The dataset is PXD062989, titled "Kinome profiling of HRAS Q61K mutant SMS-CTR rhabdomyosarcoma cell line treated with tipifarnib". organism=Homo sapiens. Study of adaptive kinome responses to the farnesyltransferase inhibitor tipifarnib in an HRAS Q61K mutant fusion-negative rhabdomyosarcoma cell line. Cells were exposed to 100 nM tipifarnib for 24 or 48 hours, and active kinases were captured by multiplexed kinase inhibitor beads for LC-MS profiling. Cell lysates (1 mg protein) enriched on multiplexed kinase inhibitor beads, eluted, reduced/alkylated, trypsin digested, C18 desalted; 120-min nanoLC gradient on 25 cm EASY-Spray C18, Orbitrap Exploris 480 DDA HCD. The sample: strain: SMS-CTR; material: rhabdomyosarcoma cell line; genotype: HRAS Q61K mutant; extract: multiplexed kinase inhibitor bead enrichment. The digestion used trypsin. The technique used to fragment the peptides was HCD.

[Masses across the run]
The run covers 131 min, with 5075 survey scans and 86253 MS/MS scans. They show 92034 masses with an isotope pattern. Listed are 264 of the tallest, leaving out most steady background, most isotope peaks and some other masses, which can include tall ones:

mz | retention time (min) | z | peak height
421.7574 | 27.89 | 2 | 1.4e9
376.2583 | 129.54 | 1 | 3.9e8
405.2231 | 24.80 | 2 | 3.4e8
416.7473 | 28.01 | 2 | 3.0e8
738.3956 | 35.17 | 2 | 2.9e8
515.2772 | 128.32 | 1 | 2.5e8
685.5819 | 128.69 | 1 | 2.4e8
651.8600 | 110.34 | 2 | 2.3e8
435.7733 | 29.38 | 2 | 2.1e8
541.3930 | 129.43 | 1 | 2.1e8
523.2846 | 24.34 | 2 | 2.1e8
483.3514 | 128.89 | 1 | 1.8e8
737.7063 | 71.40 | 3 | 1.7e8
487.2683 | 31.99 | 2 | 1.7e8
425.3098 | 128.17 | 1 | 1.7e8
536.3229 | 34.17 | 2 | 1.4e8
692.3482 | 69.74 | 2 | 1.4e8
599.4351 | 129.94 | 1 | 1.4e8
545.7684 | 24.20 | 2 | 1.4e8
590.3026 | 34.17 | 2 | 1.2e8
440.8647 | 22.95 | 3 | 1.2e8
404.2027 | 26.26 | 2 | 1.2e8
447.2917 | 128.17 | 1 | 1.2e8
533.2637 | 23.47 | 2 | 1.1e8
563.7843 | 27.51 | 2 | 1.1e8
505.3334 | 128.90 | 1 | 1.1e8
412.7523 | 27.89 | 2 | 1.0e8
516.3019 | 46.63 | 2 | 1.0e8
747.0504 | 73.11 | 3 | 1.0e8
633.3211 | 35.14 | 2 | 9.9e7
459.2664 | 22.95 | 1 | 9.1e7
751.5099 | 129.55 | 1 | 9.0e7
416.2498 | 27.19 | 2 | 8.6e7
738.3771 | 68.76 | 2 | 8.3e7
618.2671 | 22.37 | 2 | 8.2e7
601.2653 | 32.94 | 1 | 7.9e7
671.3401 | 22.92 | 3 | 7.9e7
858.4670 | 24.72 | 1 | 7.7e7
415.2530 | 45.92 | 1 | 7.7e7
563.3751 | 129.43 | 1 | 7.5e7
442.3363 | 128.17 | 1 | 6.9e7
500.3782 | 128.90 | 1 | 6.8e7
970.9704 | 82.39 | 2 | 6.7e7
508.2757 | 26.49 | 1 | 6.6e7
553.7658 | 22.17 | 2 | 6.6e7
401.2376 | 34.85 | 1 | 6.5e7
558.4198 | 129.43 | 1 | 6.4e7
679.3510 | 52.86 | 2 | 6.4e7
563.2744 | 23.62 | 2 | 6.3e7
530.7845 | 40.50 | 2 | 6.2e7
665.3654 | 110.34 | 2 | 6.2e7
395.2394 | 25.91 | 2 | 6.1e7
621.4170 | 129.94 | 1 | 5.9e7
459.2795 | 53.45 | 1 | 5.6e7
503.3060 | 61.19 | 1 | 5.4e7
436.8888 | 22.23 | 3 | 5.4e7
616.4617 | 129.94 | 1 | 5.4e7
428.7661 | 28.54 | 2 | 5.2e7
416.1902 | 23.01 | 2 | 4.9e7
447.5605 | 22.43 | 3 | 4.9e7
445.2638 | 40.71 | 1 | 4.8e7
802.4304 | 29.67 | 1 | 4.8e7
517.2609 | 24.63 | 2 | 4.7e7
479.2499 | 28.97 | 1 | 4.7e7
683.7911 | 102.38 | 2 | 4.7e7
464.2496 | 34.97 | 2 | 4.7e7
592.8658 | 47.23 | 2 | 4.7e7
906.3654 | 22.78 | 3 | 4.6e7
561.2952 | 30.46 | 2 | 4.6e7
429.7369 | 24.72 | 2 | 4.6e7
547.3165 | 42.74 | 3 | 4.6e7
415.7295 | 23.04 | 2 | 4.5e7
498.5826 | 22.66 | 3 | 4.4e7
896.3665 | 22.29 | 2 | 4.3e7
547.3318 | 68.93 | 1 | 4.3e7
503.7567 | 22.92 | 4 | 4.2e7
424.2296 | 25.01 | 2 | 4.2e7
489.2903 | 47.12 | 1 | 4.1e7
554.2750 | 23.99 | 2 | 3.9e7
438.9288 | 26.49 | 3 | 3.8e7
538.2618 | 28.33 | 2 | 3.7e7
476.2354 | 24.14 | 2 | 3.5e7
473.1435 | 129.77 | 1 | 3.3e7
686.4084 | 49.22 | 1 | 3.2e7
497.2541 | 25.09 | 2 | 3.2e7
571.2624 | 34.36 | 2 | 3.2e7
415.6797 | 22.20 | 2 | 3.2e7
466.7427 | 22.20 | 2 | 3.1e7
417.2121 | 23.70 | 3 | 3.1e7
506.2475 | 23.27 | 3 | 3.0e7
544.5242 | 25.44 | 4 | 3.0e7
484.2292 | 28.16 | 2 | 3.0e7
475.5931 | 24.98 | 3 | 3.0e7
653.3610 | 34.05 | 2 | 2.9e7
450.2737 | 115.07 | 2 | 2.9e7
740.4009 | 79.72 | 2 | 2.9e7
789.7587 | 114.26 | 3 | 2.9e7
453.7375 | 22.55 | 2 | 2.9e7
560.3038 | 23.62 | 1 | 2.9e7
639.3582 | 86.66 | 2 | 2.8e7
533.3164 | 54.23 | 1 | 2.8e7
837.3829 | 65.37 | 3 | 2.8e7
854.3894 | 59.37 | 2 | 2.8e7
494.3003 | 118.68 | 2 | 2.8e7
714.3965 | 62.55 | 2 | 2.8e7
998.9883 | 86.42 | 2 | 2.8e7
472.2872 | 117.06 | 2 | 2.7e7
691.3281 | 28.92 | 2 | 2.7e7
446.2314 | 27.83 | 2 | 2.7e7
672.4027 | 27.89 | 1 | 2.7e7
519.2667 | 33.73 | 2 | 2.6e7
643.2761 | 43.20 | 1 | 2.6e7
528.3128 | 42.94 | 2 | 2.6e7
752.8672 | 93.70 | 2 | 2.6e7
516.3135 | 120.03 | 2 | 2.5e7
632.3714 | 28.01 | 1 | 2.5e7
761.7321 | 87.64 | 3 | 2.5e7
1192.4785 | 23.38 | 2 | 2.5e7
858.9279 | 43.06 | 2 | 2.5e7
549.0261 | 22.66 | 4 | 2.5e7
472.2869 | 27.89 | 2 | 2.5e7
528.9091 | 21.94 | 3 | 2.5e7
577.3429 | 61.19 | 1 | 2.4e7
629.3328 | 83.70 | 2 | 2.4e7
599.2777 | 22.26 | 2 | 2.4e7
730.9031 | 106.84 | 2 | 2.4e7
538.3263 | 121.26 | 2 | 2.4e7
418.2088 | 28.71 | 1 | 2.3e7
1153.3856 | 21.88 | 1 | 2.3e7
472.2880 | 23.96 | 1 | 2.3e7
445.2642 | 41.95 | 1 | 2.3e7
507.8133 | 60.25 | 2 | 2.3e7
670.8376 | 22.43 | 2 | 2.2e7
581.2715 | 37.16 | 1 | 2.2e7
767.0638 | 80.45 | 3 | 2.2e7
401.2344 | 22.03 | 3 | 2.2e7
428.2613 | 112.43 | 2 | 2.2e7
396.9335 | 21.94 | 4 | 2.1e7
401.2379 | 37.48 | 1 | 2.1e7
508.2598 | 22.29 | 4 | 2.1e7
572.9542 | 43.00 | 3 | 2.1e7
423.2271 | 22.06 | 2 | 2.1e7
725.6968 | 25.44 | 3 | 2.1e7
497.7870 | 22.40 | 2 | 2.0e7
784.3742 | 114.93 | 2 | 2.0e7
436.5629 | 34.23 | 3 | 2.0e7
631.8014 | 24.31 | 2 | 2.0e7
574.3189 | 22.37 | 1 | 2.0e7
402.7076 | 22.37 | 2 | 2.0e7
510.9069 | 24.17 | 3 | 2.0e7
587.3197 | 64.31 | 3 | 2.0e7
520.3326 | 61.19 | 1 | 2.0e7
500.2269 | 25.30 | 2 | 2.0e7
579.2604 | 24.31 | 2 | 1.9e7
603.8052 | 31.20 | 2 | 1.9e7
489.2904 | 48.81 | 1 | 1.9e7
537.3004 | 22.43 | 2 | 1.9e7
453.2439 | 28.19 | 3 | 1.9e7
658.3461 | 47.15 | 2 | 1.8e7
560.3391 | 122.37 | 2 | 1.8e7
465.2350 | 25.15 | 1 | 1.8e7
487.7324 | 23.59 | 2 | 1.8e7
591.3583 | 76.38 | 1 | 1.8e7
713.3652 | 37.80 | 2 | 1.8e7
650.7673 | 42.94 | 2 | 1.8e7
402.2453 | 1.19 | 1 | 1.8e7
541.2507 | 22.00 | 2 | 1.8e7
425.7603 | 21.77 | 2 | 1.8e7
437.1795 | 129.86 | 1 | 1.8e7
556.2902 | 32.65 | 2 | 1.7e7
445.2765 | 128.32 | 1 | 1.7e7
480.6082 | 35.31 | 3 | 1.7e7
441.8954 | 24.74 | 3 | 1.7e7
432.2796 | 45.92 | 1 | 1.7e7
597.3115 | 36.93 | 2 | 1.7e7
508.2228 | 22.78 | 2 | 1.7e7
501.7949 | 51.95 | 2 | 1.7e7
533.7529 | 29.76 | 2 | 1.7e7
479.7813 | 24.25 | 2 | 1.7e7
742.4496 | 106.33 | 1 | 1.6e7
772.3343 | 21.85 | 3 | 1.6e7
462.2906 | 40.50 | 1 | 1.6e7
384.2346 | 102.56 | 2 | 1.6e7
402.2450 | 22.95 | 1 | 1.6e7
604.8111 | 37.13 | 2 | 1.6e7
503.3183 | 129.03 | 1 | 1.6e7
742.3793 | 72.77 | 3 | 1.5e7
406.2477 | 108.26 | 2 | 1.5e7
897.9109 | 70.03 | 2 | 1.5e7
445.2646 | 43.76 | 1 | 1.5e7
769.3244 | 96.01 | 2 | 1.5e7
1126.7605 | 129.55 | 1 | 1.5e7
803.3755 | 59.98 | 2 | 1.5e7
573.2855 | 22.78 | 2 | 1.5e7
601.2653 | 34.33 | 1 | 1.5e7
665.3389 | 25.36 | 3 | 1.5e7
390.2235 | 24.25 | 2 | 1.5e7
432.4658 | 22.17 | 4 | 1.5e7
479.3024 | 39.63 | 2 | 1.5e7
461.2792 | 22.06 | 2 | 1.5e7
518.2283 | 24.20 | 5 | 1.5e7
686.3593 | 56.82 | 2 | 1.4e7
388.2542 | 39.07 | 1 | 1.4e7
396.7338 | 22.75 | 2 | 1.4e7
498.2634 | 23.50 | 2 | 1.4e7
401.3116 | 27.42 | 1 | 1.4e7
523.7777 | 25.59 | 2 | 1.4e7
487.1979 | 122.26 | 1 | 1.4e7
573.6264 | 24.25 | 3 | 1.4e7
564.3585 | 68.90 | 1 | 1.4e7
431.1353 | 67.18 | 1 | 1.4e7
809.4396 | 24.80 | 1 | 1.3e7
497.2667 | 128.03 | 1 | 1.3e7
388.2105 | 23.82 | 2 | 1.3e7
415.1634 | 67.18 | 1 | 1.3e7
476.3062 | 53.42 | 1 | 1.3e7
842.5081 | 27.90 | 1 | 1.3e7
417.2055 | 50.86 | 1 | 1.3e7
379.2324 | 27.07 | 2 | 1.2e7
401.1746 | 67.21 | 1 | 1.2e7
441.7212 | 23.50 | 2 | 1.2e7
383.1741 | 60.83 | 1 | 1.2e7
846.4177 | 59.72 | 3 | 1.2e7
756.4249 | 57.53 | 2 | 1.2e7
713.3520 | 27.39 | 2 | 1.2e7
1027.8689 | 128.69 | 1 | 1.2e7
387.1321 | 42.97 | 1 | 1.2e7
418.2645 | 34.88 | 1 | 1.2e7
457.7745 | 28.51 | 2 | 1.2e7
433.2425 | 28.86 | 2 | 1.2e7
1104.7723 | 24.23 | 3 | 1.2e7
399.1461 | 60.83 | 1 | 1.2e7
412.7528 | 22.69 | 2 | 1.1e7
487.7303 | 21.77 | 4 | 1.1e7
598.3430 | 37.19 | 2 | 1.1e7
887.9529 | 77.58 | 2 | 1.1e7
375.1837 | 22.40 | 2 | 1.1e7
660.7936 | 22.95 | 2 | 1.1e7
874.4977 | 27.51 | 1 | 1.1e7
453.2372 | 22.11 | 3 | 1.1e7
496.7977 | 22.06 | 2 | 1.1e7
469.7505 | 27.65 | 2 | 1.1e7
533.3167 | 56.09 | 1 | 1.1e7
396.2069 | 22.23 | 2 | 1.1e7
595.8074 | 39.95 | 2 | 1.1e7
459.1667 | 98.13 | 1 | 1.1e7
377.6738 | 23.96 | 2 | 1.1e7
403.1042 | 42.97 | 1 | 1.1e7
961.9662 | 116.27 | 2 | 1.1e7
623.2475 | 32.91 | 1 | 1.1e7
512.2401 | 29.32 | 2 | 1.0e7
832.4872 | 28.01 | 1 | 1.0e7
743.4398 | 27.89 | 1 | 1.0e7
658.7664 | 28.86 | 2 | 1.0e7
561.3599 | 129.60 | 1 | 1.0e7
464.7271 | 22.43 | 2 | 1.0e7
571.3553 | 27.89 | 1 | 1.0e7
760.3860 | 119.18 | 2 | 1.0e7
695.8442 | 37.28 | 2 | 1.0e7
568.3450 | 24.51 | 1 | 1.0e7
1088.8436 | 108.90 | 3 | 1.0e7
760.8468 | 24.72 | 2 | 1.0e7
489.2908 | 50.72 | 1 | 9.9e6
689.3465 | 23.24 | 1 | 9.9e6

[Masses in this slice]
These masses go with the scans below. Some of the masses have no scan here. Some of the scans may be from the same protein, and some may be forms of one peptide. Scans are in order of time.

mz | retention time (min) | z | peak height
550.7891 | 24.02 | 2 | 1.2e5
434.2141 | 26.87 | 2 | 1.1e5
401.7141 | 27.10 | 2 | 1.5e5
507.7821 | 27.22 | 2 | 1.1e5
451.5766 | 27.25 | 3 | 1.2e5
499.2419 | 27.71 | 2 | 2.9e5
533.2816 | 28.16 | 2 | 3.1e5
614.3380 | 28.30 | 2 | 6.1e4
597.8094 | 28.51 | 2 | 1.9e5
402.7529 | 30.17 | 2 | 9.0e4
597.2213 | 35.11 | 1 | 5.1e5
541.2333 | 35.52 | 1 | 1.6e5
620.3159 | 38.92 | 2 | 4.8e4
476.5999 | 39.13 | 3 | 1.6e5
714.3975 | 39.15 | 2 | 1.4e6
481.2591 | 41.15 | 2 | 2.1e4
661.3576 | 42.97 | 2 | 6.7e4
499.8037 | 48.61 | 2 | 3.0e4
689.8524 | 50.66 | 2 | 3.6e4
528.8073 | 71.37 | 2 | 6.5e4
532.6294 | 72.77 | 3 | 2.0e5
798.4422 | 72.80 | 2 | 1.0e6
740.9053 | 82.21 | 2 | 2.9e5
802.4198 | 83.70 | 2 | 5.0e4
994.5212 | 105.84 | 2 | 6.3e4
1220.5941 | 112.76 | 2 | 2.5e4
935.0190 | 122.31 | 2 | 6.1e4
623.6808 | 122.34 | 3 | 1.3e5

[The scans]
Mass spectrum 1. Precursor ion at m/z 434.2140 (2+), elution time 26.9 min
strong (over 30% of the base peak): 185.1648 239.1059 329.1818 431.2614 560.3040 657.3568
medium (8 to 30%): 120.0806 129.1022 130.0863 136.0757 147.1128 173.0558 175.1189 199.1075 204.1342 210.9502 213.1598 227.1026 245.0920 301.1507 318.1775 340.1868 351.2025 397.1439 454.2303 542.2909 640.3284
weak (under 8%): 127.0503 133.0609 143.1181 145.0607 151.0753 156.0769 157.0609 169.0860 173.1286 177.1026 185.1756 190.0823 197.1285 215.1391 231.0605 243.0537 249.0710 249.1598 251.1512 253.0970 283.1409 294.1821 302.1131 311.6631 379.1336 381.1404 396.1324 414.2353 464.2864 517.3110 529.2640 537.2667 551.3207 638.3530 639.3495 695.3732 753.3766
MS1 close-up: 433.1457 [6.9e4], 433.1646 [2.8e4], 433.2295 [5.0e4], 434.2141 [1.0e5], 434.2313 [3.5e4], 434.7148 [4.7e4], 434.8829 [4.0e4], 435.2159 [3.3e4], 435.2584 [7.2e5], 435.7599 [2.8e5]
Plausible peptides:
- DGGSSLGFK [90%]
Assignments: F immonium at 120.08 | y1-18 at 129.10 | y1-17 at 130.09 | a2 at 145.06 | y1 at 147.11 | b2 at 173.06 | y2 at 294.18 | y3 at 351.20 | y4 at 464.29 | y5 at 551.32 | y6 at 638.35 | y7 at 695.37

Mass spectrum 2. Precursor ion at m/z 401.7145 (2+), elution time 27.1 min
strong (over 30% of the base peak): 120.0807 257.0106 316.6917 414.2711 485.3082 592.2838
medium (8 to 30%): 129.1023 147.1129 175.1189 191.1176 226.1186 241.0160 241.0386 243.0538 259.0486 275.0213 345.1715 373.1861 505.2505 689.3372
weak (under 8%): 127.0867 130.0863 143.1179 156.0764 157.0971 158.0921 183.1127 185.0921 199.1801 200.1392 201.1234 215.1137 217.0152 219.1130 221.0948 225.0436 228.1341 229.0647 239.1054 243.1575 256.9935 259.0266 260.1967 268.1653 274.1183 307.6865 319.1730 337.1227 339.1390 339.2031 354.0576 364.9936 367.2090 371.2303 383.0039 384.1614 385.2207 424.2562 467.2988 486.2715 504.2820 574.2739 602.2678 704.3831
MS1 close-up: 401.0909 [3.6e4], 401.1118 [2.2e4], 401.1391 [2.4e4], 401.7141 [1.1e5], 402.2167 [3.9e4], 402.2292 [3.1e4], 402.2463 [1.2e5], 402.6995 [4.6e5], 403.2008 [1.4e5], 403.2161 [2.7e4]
Plausible peptides:
- IPSWSGR [99%]
Assignments: y1-17 at 158.09 | y1 at 175.12 | y2-17 at 215.11 | y3 at 319.17 | y6^2+ at 345.17 | y4 at 505.25 | y5-18 at 574.27 | y5 at 592.28 | y6 at 689.34

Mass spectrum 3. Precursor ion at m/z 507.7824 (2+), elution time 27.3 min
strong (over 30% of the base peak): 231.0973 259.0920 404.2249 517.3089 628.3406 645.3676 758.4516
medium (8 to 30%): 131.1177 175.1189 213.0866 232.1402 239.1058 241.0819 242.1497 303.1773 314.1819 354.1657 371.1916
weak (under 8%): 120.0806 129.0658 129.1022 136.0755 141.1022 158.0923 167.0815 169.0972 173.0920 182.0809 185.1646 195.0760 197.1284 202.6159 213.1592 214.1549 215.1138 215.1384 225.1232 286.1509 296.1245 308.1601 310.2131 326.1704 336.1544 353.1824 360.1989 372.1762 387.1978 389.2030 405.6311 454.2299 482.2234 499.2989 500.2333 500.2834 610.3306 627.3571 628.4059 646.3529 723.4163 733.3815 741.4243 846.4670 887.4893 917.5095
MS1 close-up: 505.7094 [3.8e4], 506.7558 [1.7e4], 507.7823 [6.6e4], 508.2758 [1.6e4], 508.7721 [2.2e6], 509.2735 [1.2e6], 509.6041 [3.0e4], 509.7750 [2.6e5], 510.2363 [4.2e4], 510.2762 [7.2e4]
Plausible peptides:
- PALSLQETR [70%]
Assignments: a2 at 141.10 | y1-17 at 158.09 | b2 at 169.10 | y1 at 175.12 | y3-18 at 387.20 | y5-18 at 628.34 | y5 at 646.35 | y6 at 733.38 | y7 at 846.47 | y8 at 917.51

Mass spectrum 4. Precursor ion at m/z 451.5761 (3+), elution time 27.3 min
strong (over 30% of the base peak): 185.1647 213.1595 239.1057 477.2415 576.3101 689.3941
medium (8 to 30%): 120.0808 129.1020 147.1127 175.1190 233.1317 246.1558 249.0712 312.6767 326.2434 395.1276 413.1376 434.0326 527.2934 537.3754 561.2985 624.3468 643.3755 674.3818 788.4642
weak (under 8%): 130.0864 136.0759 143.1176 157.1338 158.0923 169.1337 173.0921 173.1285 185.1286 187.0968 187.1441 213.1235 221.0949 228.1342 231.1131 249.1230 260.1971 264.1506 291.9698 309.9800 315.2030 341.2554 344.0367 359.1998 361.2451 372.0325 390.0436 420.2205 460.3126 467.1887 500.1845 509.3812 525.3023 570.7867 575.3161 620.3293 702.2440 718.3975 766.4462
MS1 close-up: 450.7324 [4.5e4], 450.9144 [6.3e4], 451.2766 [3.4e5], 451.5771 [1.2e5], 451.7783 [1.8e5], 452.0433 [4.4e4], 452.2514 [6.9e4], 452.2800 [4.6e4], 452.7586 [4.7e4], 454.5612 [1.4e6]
Plausible peptides:
- LVAEEHLTVDAR [99%]
Assignments: y1-17 at 158.09 | y1 at 175.12 | a2 at 185.16 | b2 at 213.16 | y2 at 246.16 | AEEH internal at 467.19 | y5 at 561.30 | y10^2+ at 570.79 | y6 at 674.38

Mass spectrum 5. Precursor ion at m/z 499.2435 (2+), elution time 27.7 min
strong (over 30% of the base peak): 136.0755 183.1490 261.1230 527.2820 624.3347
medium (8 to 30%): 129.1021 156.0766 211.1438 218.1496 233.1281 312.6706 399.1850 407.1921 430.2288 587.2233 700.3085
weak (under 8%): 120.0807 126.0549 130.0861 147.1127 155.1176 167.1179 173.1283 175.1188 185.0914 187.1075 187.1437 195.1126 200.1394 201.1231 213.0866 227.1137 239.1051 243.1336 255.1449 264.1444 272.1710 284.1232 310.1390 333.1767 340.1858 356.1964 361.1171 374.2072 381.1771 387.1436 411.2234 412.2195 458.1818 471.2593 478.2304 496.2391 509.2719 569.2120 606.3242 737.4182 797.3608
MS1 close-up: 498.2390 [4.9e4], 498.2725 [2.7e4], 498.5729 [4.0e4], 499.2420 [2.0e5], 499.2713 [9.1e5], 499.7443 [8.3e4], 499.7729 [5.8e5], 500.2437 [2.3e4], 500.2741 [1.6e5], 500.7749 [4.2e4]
Plausible peptides:
- LSPLEAC[Carbamidomethyl]AH [90%]
Assignments: y1 at 156.08 | a2 at 173.13 | b2 at 201.12 | y2 at 227.11 | y3 at 387.14 | y7^2+ at 399.19 | y4 at 458.18 | y5-18 at 569.21 | y5 at 587.22 | y6 at 700.31 | y7 at 797.36

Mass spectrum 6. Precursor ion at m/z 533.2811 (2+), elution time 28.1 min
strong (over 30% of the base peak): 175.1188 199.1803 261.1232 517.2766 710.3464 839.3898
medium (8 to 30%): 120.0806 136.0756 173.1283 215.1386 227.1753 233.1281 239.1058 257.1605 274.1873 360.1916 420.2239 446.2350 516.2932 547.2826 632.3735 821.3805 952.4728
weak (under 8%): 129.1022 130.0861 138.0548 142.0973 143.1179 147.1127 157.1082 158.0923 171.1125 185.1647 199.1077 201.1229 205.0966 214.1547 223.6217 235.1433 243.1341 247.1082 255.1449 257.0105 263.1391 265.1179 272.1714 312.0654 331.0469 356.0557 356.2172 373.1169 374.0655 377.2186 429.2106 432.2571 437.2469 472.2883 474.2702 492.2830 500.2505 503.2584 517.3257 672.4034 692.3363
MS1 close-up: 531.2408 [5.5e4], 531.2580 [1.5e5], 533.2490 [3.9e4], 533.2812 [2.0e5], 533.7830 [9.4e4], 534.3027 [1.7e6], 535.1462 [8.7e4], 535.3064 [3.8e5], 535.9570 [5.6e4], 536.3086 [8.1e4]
Plausible peptides:
- LLEYTPSSR [99%]
Assignments: Y immonium at 136.08 | y1-18 at 157.11 | y1-17 at 158.09 | TP-28 internal at 171.11 | y1 at 175.12 | TP internal at 199.11 | a2 at 199.18 | LE-28 internal at 215.14 | y4^2+ at 223.62 | b2 at 227.18 | LE internal at 243.13 | YT-18 internal at 247.11 | YT internal at 265.12 | b3 at 356.22 | y4-17 at 429.21 | y4 at 446.24 | y5 at 547.28 | y6-18 at 692.34 | y6 at 710.35 | y7-18 at 821.38 | y7 at 839.39 | y8 at 952.47

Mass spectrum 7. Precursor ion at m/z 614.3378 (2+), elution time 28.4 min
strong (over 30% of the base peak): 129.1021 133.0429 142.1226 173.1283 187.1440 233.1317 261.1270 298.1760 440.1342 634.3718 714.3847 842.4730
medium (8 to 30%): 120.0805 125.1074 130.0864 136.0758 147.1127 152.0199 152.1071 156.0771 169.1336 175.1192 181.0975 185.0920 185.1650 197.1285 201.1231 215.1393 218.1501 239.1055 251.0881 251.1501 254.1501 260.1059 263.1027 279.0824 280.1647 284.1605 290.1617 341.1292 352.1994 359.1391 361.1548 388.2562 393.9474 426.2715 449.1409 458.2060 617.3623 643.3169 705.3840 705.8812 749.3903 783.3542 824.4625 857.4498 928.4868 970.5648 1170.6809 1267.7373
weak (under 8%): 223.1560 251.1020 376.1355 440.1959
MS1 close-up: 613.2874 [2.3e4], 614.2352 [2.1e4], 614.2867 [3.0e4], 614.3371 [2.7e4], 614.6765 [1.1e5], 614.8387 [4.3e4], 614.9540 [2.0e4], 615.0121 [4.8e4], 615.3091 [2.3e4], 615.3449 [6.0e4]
Plausible peptides:
- TVVATLGQGPER [70%]
Assignments: a2 at 173.13 | y1 at 175.12 | b2 at 201.12 | y6 at 643.32 | y8 at 857.45 | y9 at 928.49

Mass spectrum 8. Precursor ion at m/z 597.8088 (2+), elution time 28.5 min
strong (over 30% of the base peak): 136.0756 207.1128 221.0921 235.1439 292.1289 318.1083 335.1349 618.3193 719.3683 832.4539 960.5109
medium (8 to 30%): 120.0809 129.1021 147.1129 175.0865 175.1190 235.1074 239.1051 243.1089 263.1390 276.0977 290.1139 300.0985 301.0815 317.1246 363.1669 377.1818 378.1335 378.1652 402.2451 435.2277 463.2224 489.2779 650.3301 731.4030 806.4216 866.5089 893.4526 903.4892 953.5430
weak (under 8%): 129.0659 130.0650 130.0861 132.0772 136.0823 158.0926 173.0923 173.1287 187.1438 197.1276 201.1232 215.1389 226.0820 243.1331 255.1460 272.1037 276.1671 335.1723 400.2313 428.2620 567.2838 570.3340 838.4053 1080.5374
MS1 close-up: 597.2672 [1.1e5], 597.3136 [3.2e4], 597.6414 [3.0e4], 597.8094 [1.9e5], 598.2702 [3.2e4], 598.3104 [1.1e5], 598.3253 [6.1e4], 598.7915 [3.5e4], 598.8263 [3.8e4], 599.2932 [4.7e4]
Plausible peptides:
- AYGALTENVTR [99%]
Assignments: GA internal at 129.07 | Y immonium at 136.08 | y1-17 at 158.09 | VT-28 internal at 173.13 | y1 at 175.12 | LT-28 internal at 187.14 | LT-18 internal at 197.13 | VT internal at 201.12 | a2 at 207.11 | LT internal at 215.14 | YG internal at 221.09 | b2 at 235.11 | y2 at 276.17 | b3 at 292.13 | a4 at 335.17 | b4 at 363.17 | y4 at 489.28 | y5 at 618.32 | y6 at 719.37 | y7 at 832.45 | y8 at 903.49 | y9 at 960.51

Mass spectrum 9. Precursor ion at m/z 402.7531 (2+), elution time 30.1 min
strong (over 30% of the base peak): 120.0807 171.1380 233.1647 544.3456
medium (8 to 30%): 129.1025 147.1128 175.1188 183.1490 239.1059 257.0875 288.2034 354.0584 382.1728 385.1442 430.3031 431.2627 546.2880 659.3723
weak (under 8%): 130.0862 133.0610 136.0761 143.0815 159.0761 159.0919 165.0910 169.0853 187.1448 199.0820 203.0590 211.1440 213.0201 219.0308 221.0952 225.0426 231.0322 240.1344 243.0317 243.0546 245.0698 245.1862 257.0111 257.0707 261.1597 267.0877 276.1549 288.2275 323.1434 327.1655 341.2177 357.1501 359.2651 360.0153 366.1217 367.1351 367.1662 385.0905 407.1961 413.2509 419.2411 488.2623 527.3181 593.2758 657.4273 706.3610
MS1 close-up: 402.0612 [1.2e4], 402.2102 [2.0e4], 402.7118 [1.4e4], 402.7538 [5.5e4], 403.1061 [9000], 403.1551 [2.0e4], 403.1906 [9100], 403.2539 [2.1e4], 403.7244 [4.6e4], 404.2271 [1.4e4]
Plausible peptides:
- FLGILNK [95%]
Assignments: F immonium at 120.08 | y1-18 at 129.10 | y1-17 at 130.09 | y1 at 147.11 | a2 at 233.16 | b2 at 261.16 | ILN internal at 341.22 | b4-18 at 413.25 | b4 at 431.26 | y5-17 at 527.32 | b5 at 544.35 | y6 at 657.43

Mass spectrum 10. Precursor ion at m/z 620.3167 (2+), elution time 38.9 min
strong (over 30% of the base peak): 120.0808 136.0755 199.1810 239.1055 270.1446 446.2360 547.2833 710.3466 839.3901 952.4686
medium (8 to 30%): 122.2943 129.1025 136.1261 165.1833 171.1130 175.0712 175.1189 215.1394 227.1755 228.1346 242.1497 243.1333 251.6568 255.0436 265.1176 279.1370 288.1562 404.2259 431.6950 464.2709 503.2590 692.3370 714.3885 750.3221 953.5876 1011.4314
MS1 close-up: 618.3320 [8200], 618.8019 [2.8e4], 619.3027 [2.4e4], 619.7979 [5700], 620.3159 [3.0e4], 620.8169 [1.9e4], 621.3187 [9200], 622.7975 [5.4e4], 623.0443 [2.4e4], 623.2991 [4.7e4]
Against scan 6, the neutral mass is about 174.07 Da heavier. Shared peaks include scan 6's y1, y4, y5, y6, y7 and y8.
Plausible peptides:
- SSLLEYTPSSR [99%]
Assignments: Y immonium at 136.08 | b2 at 175.07 | y1 at 175.12 | LL-28 internal at 199.18 | LE-28 internal at 215.14 | LL internal at 227.18 | LE internal at 243.13 | YT internal at 265.12 | b3-18 at 270.14 | b3 at 288.16 | y4 at 446.24 | y5 at 547.28 | y6-18 at 692.34 | y6 at 710.35 | y7 at 839.39 | y8 at 952.47

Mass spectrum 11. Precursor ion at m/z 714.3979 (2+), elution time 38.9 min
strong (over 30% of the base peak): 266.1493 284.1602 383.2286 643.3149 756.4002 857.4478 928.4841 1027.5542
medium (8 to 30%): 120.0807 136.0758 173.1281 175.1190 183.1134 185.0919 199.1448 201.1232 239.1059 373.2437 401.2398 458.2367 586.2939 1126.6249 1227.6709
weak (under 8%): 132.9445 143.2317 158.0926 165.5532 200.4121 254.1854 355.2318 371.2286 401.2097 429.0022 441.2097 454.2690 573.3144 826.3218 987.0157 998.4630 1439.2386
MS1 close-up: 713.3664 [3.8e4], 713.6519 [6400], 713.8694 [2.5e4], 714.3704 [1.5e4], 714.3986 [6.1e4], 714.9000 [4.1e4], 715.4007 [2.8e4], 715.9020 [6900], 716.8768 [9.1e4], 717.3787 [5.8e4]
Plausible peptides:
- VTTVVATLGQGPER [99%]
Assignments: y1-17 at 158.09 | a2 at 173.13 | y1 at 175.12 | b2-18 at 183.11 | VV internal at 199.14 | b2 at 201.12 | b3-18 at 284.16 | TVVA internal at 371.23 | a4 at 373.24 | b4-18 at 383.23 | b4 at 401.24 | y4-17 at 441.21 | y4 at 458.24 | y5 at 586.29 | y6 at 643.31 | y7 at 756.40 | y8 at 857.45 | y9 at 928.48 | y10 at 1027.55 | y11 at 1126.62 | y12 at 1227.67

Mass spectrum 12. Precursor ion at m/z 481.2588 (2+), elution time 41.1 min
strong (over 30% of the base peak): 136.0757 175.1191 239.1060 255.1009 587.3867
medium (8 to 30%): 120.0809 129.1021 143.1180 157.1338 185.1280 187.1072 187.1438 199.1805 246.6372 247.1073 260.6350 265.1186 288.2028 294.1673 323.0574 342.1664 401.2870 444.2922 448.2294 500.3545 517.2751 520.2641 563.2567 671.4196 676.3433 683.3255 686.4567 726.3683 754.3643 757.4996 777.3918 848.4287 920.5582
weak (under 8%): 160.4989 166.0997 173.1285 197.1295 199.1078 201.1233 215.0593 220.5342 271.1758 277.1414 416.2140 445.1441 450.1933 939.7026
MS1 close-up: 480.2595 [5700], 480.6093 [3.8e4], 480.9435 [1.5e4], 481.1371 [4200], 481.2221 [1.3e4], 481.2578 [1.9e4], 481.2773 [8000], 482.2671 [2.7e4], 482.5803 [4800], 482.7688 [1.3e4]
Plausible peptides:
- LATIDWSR [99%]
Assignments: a2 at 157.13 | y1 at 175.12 | b2 at 185.13 | y3 at 448.23 | y4 at 563.26 | y5 at 676.34 | y6 at 777.39 | y7 at 848.43

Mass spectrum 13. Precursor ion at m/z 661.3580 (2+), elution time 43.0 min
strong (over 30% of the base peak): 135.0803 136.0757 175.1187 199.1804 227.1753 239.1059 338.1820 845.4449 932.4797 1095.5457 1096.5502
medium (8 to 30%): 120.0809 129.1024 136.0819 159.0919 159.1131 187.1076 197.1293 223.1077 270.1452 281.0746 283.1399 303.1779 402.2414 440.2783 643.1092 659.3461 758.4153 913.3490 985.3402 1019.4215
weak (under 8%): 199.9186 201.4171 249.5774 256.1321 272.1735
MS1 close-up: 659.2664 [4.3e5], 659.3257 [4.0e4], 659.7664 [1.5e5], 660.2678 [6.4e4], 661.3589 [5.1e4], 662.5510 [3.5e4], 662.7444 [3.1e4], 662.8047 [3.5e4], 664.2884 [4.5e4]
Plausible peptides:
- LLYSSVENIQR [99%]
Assignments: Y immonium at 136.08 | SV-28 internal at 159.11 | y1 at 175.12 | SV internal at 187.11 | a2 at 199.18 | b2 at 227.18 | y2 at 303.18 | y5 at 659.35 | y6 at 758.42 | y7 at 845.44 | y8 at 932.48 | y9 at 1095.55 | y9 iso1 at 1096.55

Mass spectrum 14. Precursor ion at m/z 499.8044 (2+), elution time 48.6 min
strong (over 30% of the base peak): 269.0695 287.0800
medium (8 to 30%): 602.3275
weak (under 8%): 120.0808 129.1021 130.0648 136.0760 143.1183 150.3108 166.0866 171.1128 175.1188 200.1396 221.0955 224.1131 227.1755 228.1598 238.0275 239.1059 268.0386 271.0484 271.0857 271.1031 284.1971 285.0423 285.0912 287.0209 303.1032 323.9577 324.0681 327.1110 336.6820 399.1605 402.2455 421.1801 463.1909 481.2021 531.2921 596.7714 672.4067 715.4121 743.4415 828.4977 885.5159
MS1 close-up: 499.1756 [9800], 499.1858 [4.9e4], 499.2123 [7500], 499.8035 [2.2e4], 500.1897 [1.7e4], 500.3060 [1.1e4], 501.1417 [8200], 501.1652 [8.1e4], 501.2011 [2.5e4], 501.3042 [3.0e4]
Plausible peptides:
- IGLLAEAGVR [99%]
Assignments: a2 at 143.12 | b2 at 171.11 | y1 at 175.12 | b3 at 284.20 | y4 at 402.25 | y5 at 531.29 | y6 at 602.33 | y7 at 715.41 | y8 at 828.50 | y9 at 885.52

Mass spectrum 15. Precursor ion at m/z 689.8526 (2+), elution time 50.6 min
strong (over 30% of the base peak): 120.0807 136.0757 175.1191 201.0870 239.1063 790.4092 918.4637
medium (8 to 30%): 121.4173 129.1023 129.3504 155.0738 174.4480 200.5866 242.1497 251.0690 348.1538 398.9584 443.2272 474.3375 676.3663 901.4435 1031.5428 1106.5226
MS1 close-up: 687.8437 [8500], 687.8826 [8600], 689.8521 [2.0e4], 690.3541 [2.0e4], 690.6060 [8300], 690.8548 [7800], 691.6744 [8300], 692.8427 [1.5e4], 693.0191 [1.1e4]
Plausible peptides:
- EAFLQNSSVLDR [99%]
Assignments: F immonium at 120.08 | y1 at 175.12 | b2 at 201.09 | LQ internal at 242.15 | b3 at 348.15 | b4-18 at 443.23 | y6 at 676.37 | y7 at 790.41 | y8-17 at 901.44 | y8 at 918.46 | y9 at 1031.54

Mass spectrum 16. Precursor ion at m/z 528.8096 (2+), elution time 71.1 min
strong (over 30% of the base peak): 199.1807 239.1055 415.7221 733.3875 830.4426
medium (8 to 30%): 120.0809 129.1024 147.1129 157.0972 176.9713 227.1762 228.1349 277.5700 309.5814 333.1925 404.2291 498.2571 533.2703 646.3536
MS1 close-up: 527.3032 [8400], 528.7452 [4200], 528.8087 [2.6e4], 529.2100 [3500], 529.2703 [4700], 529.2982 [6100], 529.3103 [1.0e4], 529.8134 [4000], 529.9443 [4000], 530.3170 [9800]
Plausible peptides:
- LLPSLEAWK [99%]
Assignments: y1-18 at 129.10 | y1 at 147.11 | a2 at 199.18 | b2 at 227.18 | y2 at 333.19 | y3 at 404.23 | y7^2+ at 415.72 | PSLEA internal at 498.26 | y4 at 533.27 | y5 at 646.35 | y6 at 733.39 | y7 at 830.44

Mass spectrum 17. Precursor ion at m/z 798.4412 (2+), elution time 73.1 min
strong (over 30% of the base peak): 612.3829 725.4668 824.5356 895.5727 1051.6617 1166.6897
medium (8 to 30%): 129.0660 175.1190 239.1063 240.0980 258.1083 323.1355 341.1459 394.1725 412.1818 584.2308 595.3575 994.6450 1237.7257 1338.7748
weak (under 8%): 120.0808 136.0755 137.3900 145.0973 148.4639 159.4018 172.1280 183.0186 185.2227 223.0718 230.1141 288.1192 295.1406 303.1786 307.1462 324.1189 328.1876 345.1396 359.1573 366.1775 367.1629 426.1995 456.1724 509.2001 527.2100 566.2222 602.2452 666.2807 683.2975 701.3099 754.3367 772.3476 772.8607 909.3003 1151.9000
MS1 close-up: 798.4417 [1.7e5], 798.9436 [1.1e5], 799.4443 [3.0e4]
Plausible peptides:
- EQTADGVAVIPVLQR [99%]
Assignments: y1 at 175.12 | a2 at 230.11 | b2-18 at 240.10 | b2 at 258.11 | TAD internal at 288.12 | y2 at 303.18 | b3-18 at 341.15 | TADG internal at 345.14 | b3 at 359.16 | b4-18 at 412.18 | b5-18 at 527.21 | b6-18 at 584.23 | y5-17 at 595.36 | b6 at 602.25 | y5 at 612.38 | b7-18 at 683.30 | b7 at 701.31 | y6 at 725.47 | b8-18 at 754.34 | b8 at 772.35 | y7 at 824.54 | y8 at 895.57 | y9 at 994.65 | y10 at 1051.66 | y11 at 1166.69 | y12 at 1237.73 | y13 at 1338.77

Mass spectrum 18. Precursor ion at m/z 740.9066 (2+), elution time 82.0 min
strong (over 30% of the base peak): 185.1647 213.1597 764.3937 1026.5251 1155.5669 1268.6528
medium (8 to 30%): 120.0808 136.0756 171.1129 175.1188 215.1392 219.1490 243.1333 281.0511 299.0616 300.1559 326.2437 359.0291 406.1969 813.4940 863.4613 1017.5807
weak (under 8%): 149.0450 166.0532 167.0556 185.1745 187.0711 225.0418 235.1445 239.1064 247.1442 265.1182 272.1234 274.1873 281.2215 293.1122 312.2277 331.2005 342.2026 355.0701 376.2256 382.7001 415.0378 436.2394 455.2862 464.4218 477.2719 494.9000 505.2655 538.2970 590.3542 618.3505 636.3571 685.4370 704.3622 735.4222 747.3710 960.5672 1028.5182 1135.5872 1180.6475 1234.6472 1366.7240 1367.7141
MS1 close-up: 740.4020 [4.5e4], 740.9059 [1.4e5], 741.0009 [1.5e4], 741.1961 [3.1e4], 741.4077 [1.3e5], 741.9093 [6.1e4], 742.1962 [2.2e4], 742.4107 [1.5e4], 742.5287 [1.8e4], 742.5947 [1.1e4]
Plausible peptides:
- LVLEYVPETVYR [99%]
Assignments: Y immonium at 136.08 | y1 at 175.12 | a2 at 185.16 | b2 at 213.16 | LE-28 internal at 215.14 | LE internal at 243.13 | EY-28 internal at 265.12 | EY internal at 293.11 | b3 at 326.24 | VLE internal at 342.20 | y6^2+ at 382.70 | LEY internal at 406.20 | b4 at 455.29 | VLEY internal at 505.27 | y4 at 538.30 | a5 at 590.35 | b5 at 618.35 | y6-17 at 747.37 | y6 at 764.39 | y7 at 863.46 | y8 at 1026.53 | y9 at 1155.57 | y10 at 1268.65 | y11 at 1367.71

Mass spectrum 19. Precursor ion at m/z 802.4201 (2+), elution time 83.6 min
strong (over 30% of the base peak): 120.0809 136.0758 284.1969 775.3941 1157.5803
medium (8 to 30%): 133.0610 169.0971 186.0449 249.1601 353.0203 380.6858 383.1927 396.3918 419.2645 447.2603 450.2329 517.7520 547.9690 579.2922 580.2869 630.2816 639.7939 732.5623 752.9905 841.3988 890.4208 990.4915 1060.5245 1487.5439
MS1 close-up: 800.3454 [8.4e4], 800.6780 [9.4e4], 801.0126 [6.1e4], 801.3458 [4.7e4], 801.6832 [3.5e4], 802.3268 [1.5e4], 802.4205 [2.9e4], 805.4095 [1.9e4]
Plausible peptides:
- LGIYPAVDPLDSTSR [90%]
Assignments: Y immonium at 136.08 | PA internal at 169.10 | b3 at 284.20 | PAVD internal at 383.19 | a4 at 419.26 | b4 at 447.26 | y4 at 450.23 | y11^2+ at 579.29 | y7 at 775.39 | y8 at 890.42 | y10 at 1060.52 | y11 at 1157.58

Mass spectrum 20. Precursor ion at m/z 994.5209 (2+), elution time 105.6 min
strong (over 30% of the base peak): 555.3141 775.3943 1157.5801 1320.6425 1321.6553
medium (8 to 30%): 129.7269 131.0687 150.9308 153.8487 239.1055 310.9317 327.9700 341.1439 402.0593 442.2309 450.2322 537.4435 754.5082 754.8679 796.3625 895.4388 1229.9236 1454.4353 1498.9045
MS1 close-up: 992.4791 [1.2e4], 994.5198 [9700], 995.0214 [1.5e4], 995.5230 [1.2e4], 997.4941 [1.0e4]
Compared with scan 19, this peptide measures about 384.20 Da heavier. The peaks in common include that scan's y4, y7 and y11.
Plausible peptides:
- AIAELGIYPAVDPLDSTSR [90%]
Assignments: y4 at 450.23 | b6 at 555.31 | y7 at 775.39 | y11 at 1157.58 | y12 at 1320.64

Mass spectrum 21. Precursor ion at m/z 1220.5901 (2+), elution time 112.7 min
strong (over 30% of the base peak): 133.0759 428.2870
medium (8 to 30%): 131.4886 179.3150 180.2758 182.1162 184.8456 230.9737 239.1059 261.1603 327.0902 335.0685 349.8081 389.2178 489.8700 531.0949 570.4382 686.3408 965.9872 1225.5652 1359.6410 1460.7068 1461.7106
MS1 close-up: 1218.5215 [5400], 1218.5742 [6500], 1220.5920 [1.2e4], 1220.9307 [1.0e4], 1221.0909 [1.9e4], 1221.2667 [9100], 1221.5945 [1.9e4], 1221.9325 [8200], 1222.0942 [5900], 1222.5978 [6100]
Plausible peptides:
- FLQSFDEITAMTGDGVNDAPALK [60%]
Assignments: b2 at 261.16 | b3 at 389.22 | y4 at 428.29 | y15 at 1460.71 | y15 iso1 at 1461.71

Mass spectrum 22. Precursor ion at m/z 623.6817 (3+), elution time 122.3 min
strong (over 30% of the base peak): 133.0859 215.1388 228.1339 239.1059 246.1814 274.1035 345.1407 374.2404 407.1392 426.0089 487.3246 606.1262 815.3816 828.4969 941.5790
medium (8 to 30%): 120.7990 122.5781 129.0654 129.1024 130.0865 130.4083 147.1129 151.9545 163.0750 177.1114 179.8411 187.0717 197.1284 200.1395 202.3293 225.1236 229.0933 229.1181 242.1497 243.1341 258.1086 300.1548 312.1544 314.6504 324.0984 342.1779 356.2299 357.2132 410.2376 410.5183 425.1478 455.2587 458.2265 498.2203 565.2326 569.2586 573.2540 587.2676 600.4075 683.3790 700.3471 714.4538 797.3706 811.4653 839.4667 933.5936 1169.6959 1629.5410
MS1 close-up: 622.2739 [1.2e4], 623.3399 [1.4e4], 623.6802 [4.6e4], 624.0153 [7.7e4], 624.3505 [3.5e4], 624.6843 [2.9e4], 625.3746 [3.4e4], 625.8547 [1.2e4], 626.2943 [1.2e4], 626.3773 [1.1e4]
Plausible peptides:
- EISGEAIDLINNLLQVK [99%]
Assignments: y1-18 at 129.10 | y1-17 at 130.09 | y1 at 147.11 | GE internal at 187.07 | IN-28 internal at 200.14 | a2 at 215.14 | b2-18 at 225.12 | IN internal at 228.13 | NN internal at 229.09 | ID internal at 229.12 | LQ internal at 242.15 | b2 at 243.13 | y2 at 246.18 | GEA internal at 258.11 | SGE internal at 274.10 | AID internal at 300.15 | b3-18 at 312.15 | INN internal at 342.18 | SGEA internal at 345.14 | y3-18 at 356.23 | y3-17 at 357.21 | y3 at 374.24 | LINN internal at 455.26 | y4 at 487.32 | b5-18 at 498.22 | b6-18 at 569.26 | b6 at 587.27 | y5 at 600.41 | b7 at 700.35 | y6 at 714.45 | b8-18 at 797.37 | y7-17 at 811.47 | b8 at 815.38 | y7 at 828.50 | y8 at 941.58 | y10 at 1169.70

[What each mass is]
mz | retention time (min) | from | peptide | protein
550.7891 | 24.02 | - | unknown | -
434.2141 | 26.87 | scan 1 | DGGSSLGFK | INSR
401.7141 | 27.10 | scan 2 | IPSWSGR | PRKD3
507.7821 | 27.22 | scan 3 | PALSLQETR (uncertain) | MAP3K2, if the peptide is right
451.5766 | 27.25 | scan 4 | LVAEEHLTVDAR | NUDT5
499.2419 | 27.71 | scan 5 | LSPLEAC[Carbamidomethyl]AH | GSK3A
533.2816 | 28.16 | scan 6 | LLEYTPSSR | GSK3A
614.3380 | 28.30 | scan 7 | TVVATLGQGPER (uncertain) | GSK3A, if the peptide is right
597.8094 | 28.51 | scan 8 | AYGALTENVTR | MAP3K2
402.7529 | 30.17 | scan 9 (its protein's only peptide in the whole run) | FLGILNK | MGAT5B (rests on one peptide)
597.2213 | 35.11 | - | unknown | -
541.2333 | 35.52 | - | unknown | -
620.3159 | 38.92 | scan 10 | SSLLEYTPSSR | GSK3A
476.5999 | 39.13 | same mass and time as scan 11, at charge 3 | VTTVVATLGQGPER | GSK3A
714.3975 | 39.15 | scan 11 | VTTVVATLGQGPER | GSK3A
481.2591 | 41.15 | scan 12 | LATIDWSR | INSR
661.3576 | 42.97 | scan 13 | LLYSSVENIQR | JUP
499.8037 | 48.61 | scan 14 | IGLLAEAGVR | PHGDH
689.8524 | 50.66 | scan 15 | EAFLQNSSVLDR | SYNE2
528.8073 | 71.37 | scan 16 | LLPSLEAWK | PHGDH
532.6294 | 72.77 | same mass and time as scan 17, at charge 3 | EQTADGVAVIPVLQR | NUDT5
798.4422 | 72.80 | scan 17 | EQTADGVAVIPVLQR | NUDT5
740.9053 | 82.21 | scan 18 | LVLEYVPETVYR | GSK3A
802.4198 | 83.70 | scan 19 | LGIYPAVDPLDSTSR | ATP5F1B
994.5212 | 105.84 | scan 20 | AIAELGIYPAVDPLDSTSR | ATP5F1B
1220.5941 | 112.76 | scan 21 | FLQSFDEITAMTGDGVNDAPALK (uncertain) | ATP2A2, if the peptide is right
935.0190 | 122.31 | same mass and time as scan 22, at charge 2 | EISGEAIDLINNLLQVK | PRKD3
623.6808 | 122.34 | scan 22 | EISGEAIDLINNLLQVK | PRKD3

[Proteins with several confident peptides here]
- Scans 1 and 12: 2 peptides of Insulin receptor (INSR, P06213). These scans cover residues 155-162 and 1344-1352 of its 1382 residues.
- Scans 2 and 22: 2 peptides of Serine/threonine-protein kinase D3 (PRKD3, O94806). These scans cover residues 250-256 and 800-816 of its 890 residues.
- Scans 4 and 17: 2 peptides of ADP-sugar pyrophosphatase (NUDT5, Q9UKK9). These scans cover residues 56-70 and 185-196 of its 219 residues.
- Scans 5, 6, 10, 11 and 18: 5 peptides of Glycogen synthase kinase-3 alpha (GSK3A, P49840). These scans cover residues 100-113, 193-204 and 381-400 of its 483 residues. Scan 7 may belong here too.
- Scans 14 and 16: 2 peptides of D-3-phosphoglycerate dehydrogenase (PHGDH, O43175). These scans cover residues 482-491 and 514-522 of its 533 residues.
- Scans 19 and 20: 2 peptides of ATP synthase F(1) complex subunit beta, mitochondrial (ATP5F1B, P06576). These scans cover residues 388-406 of its 529 residues.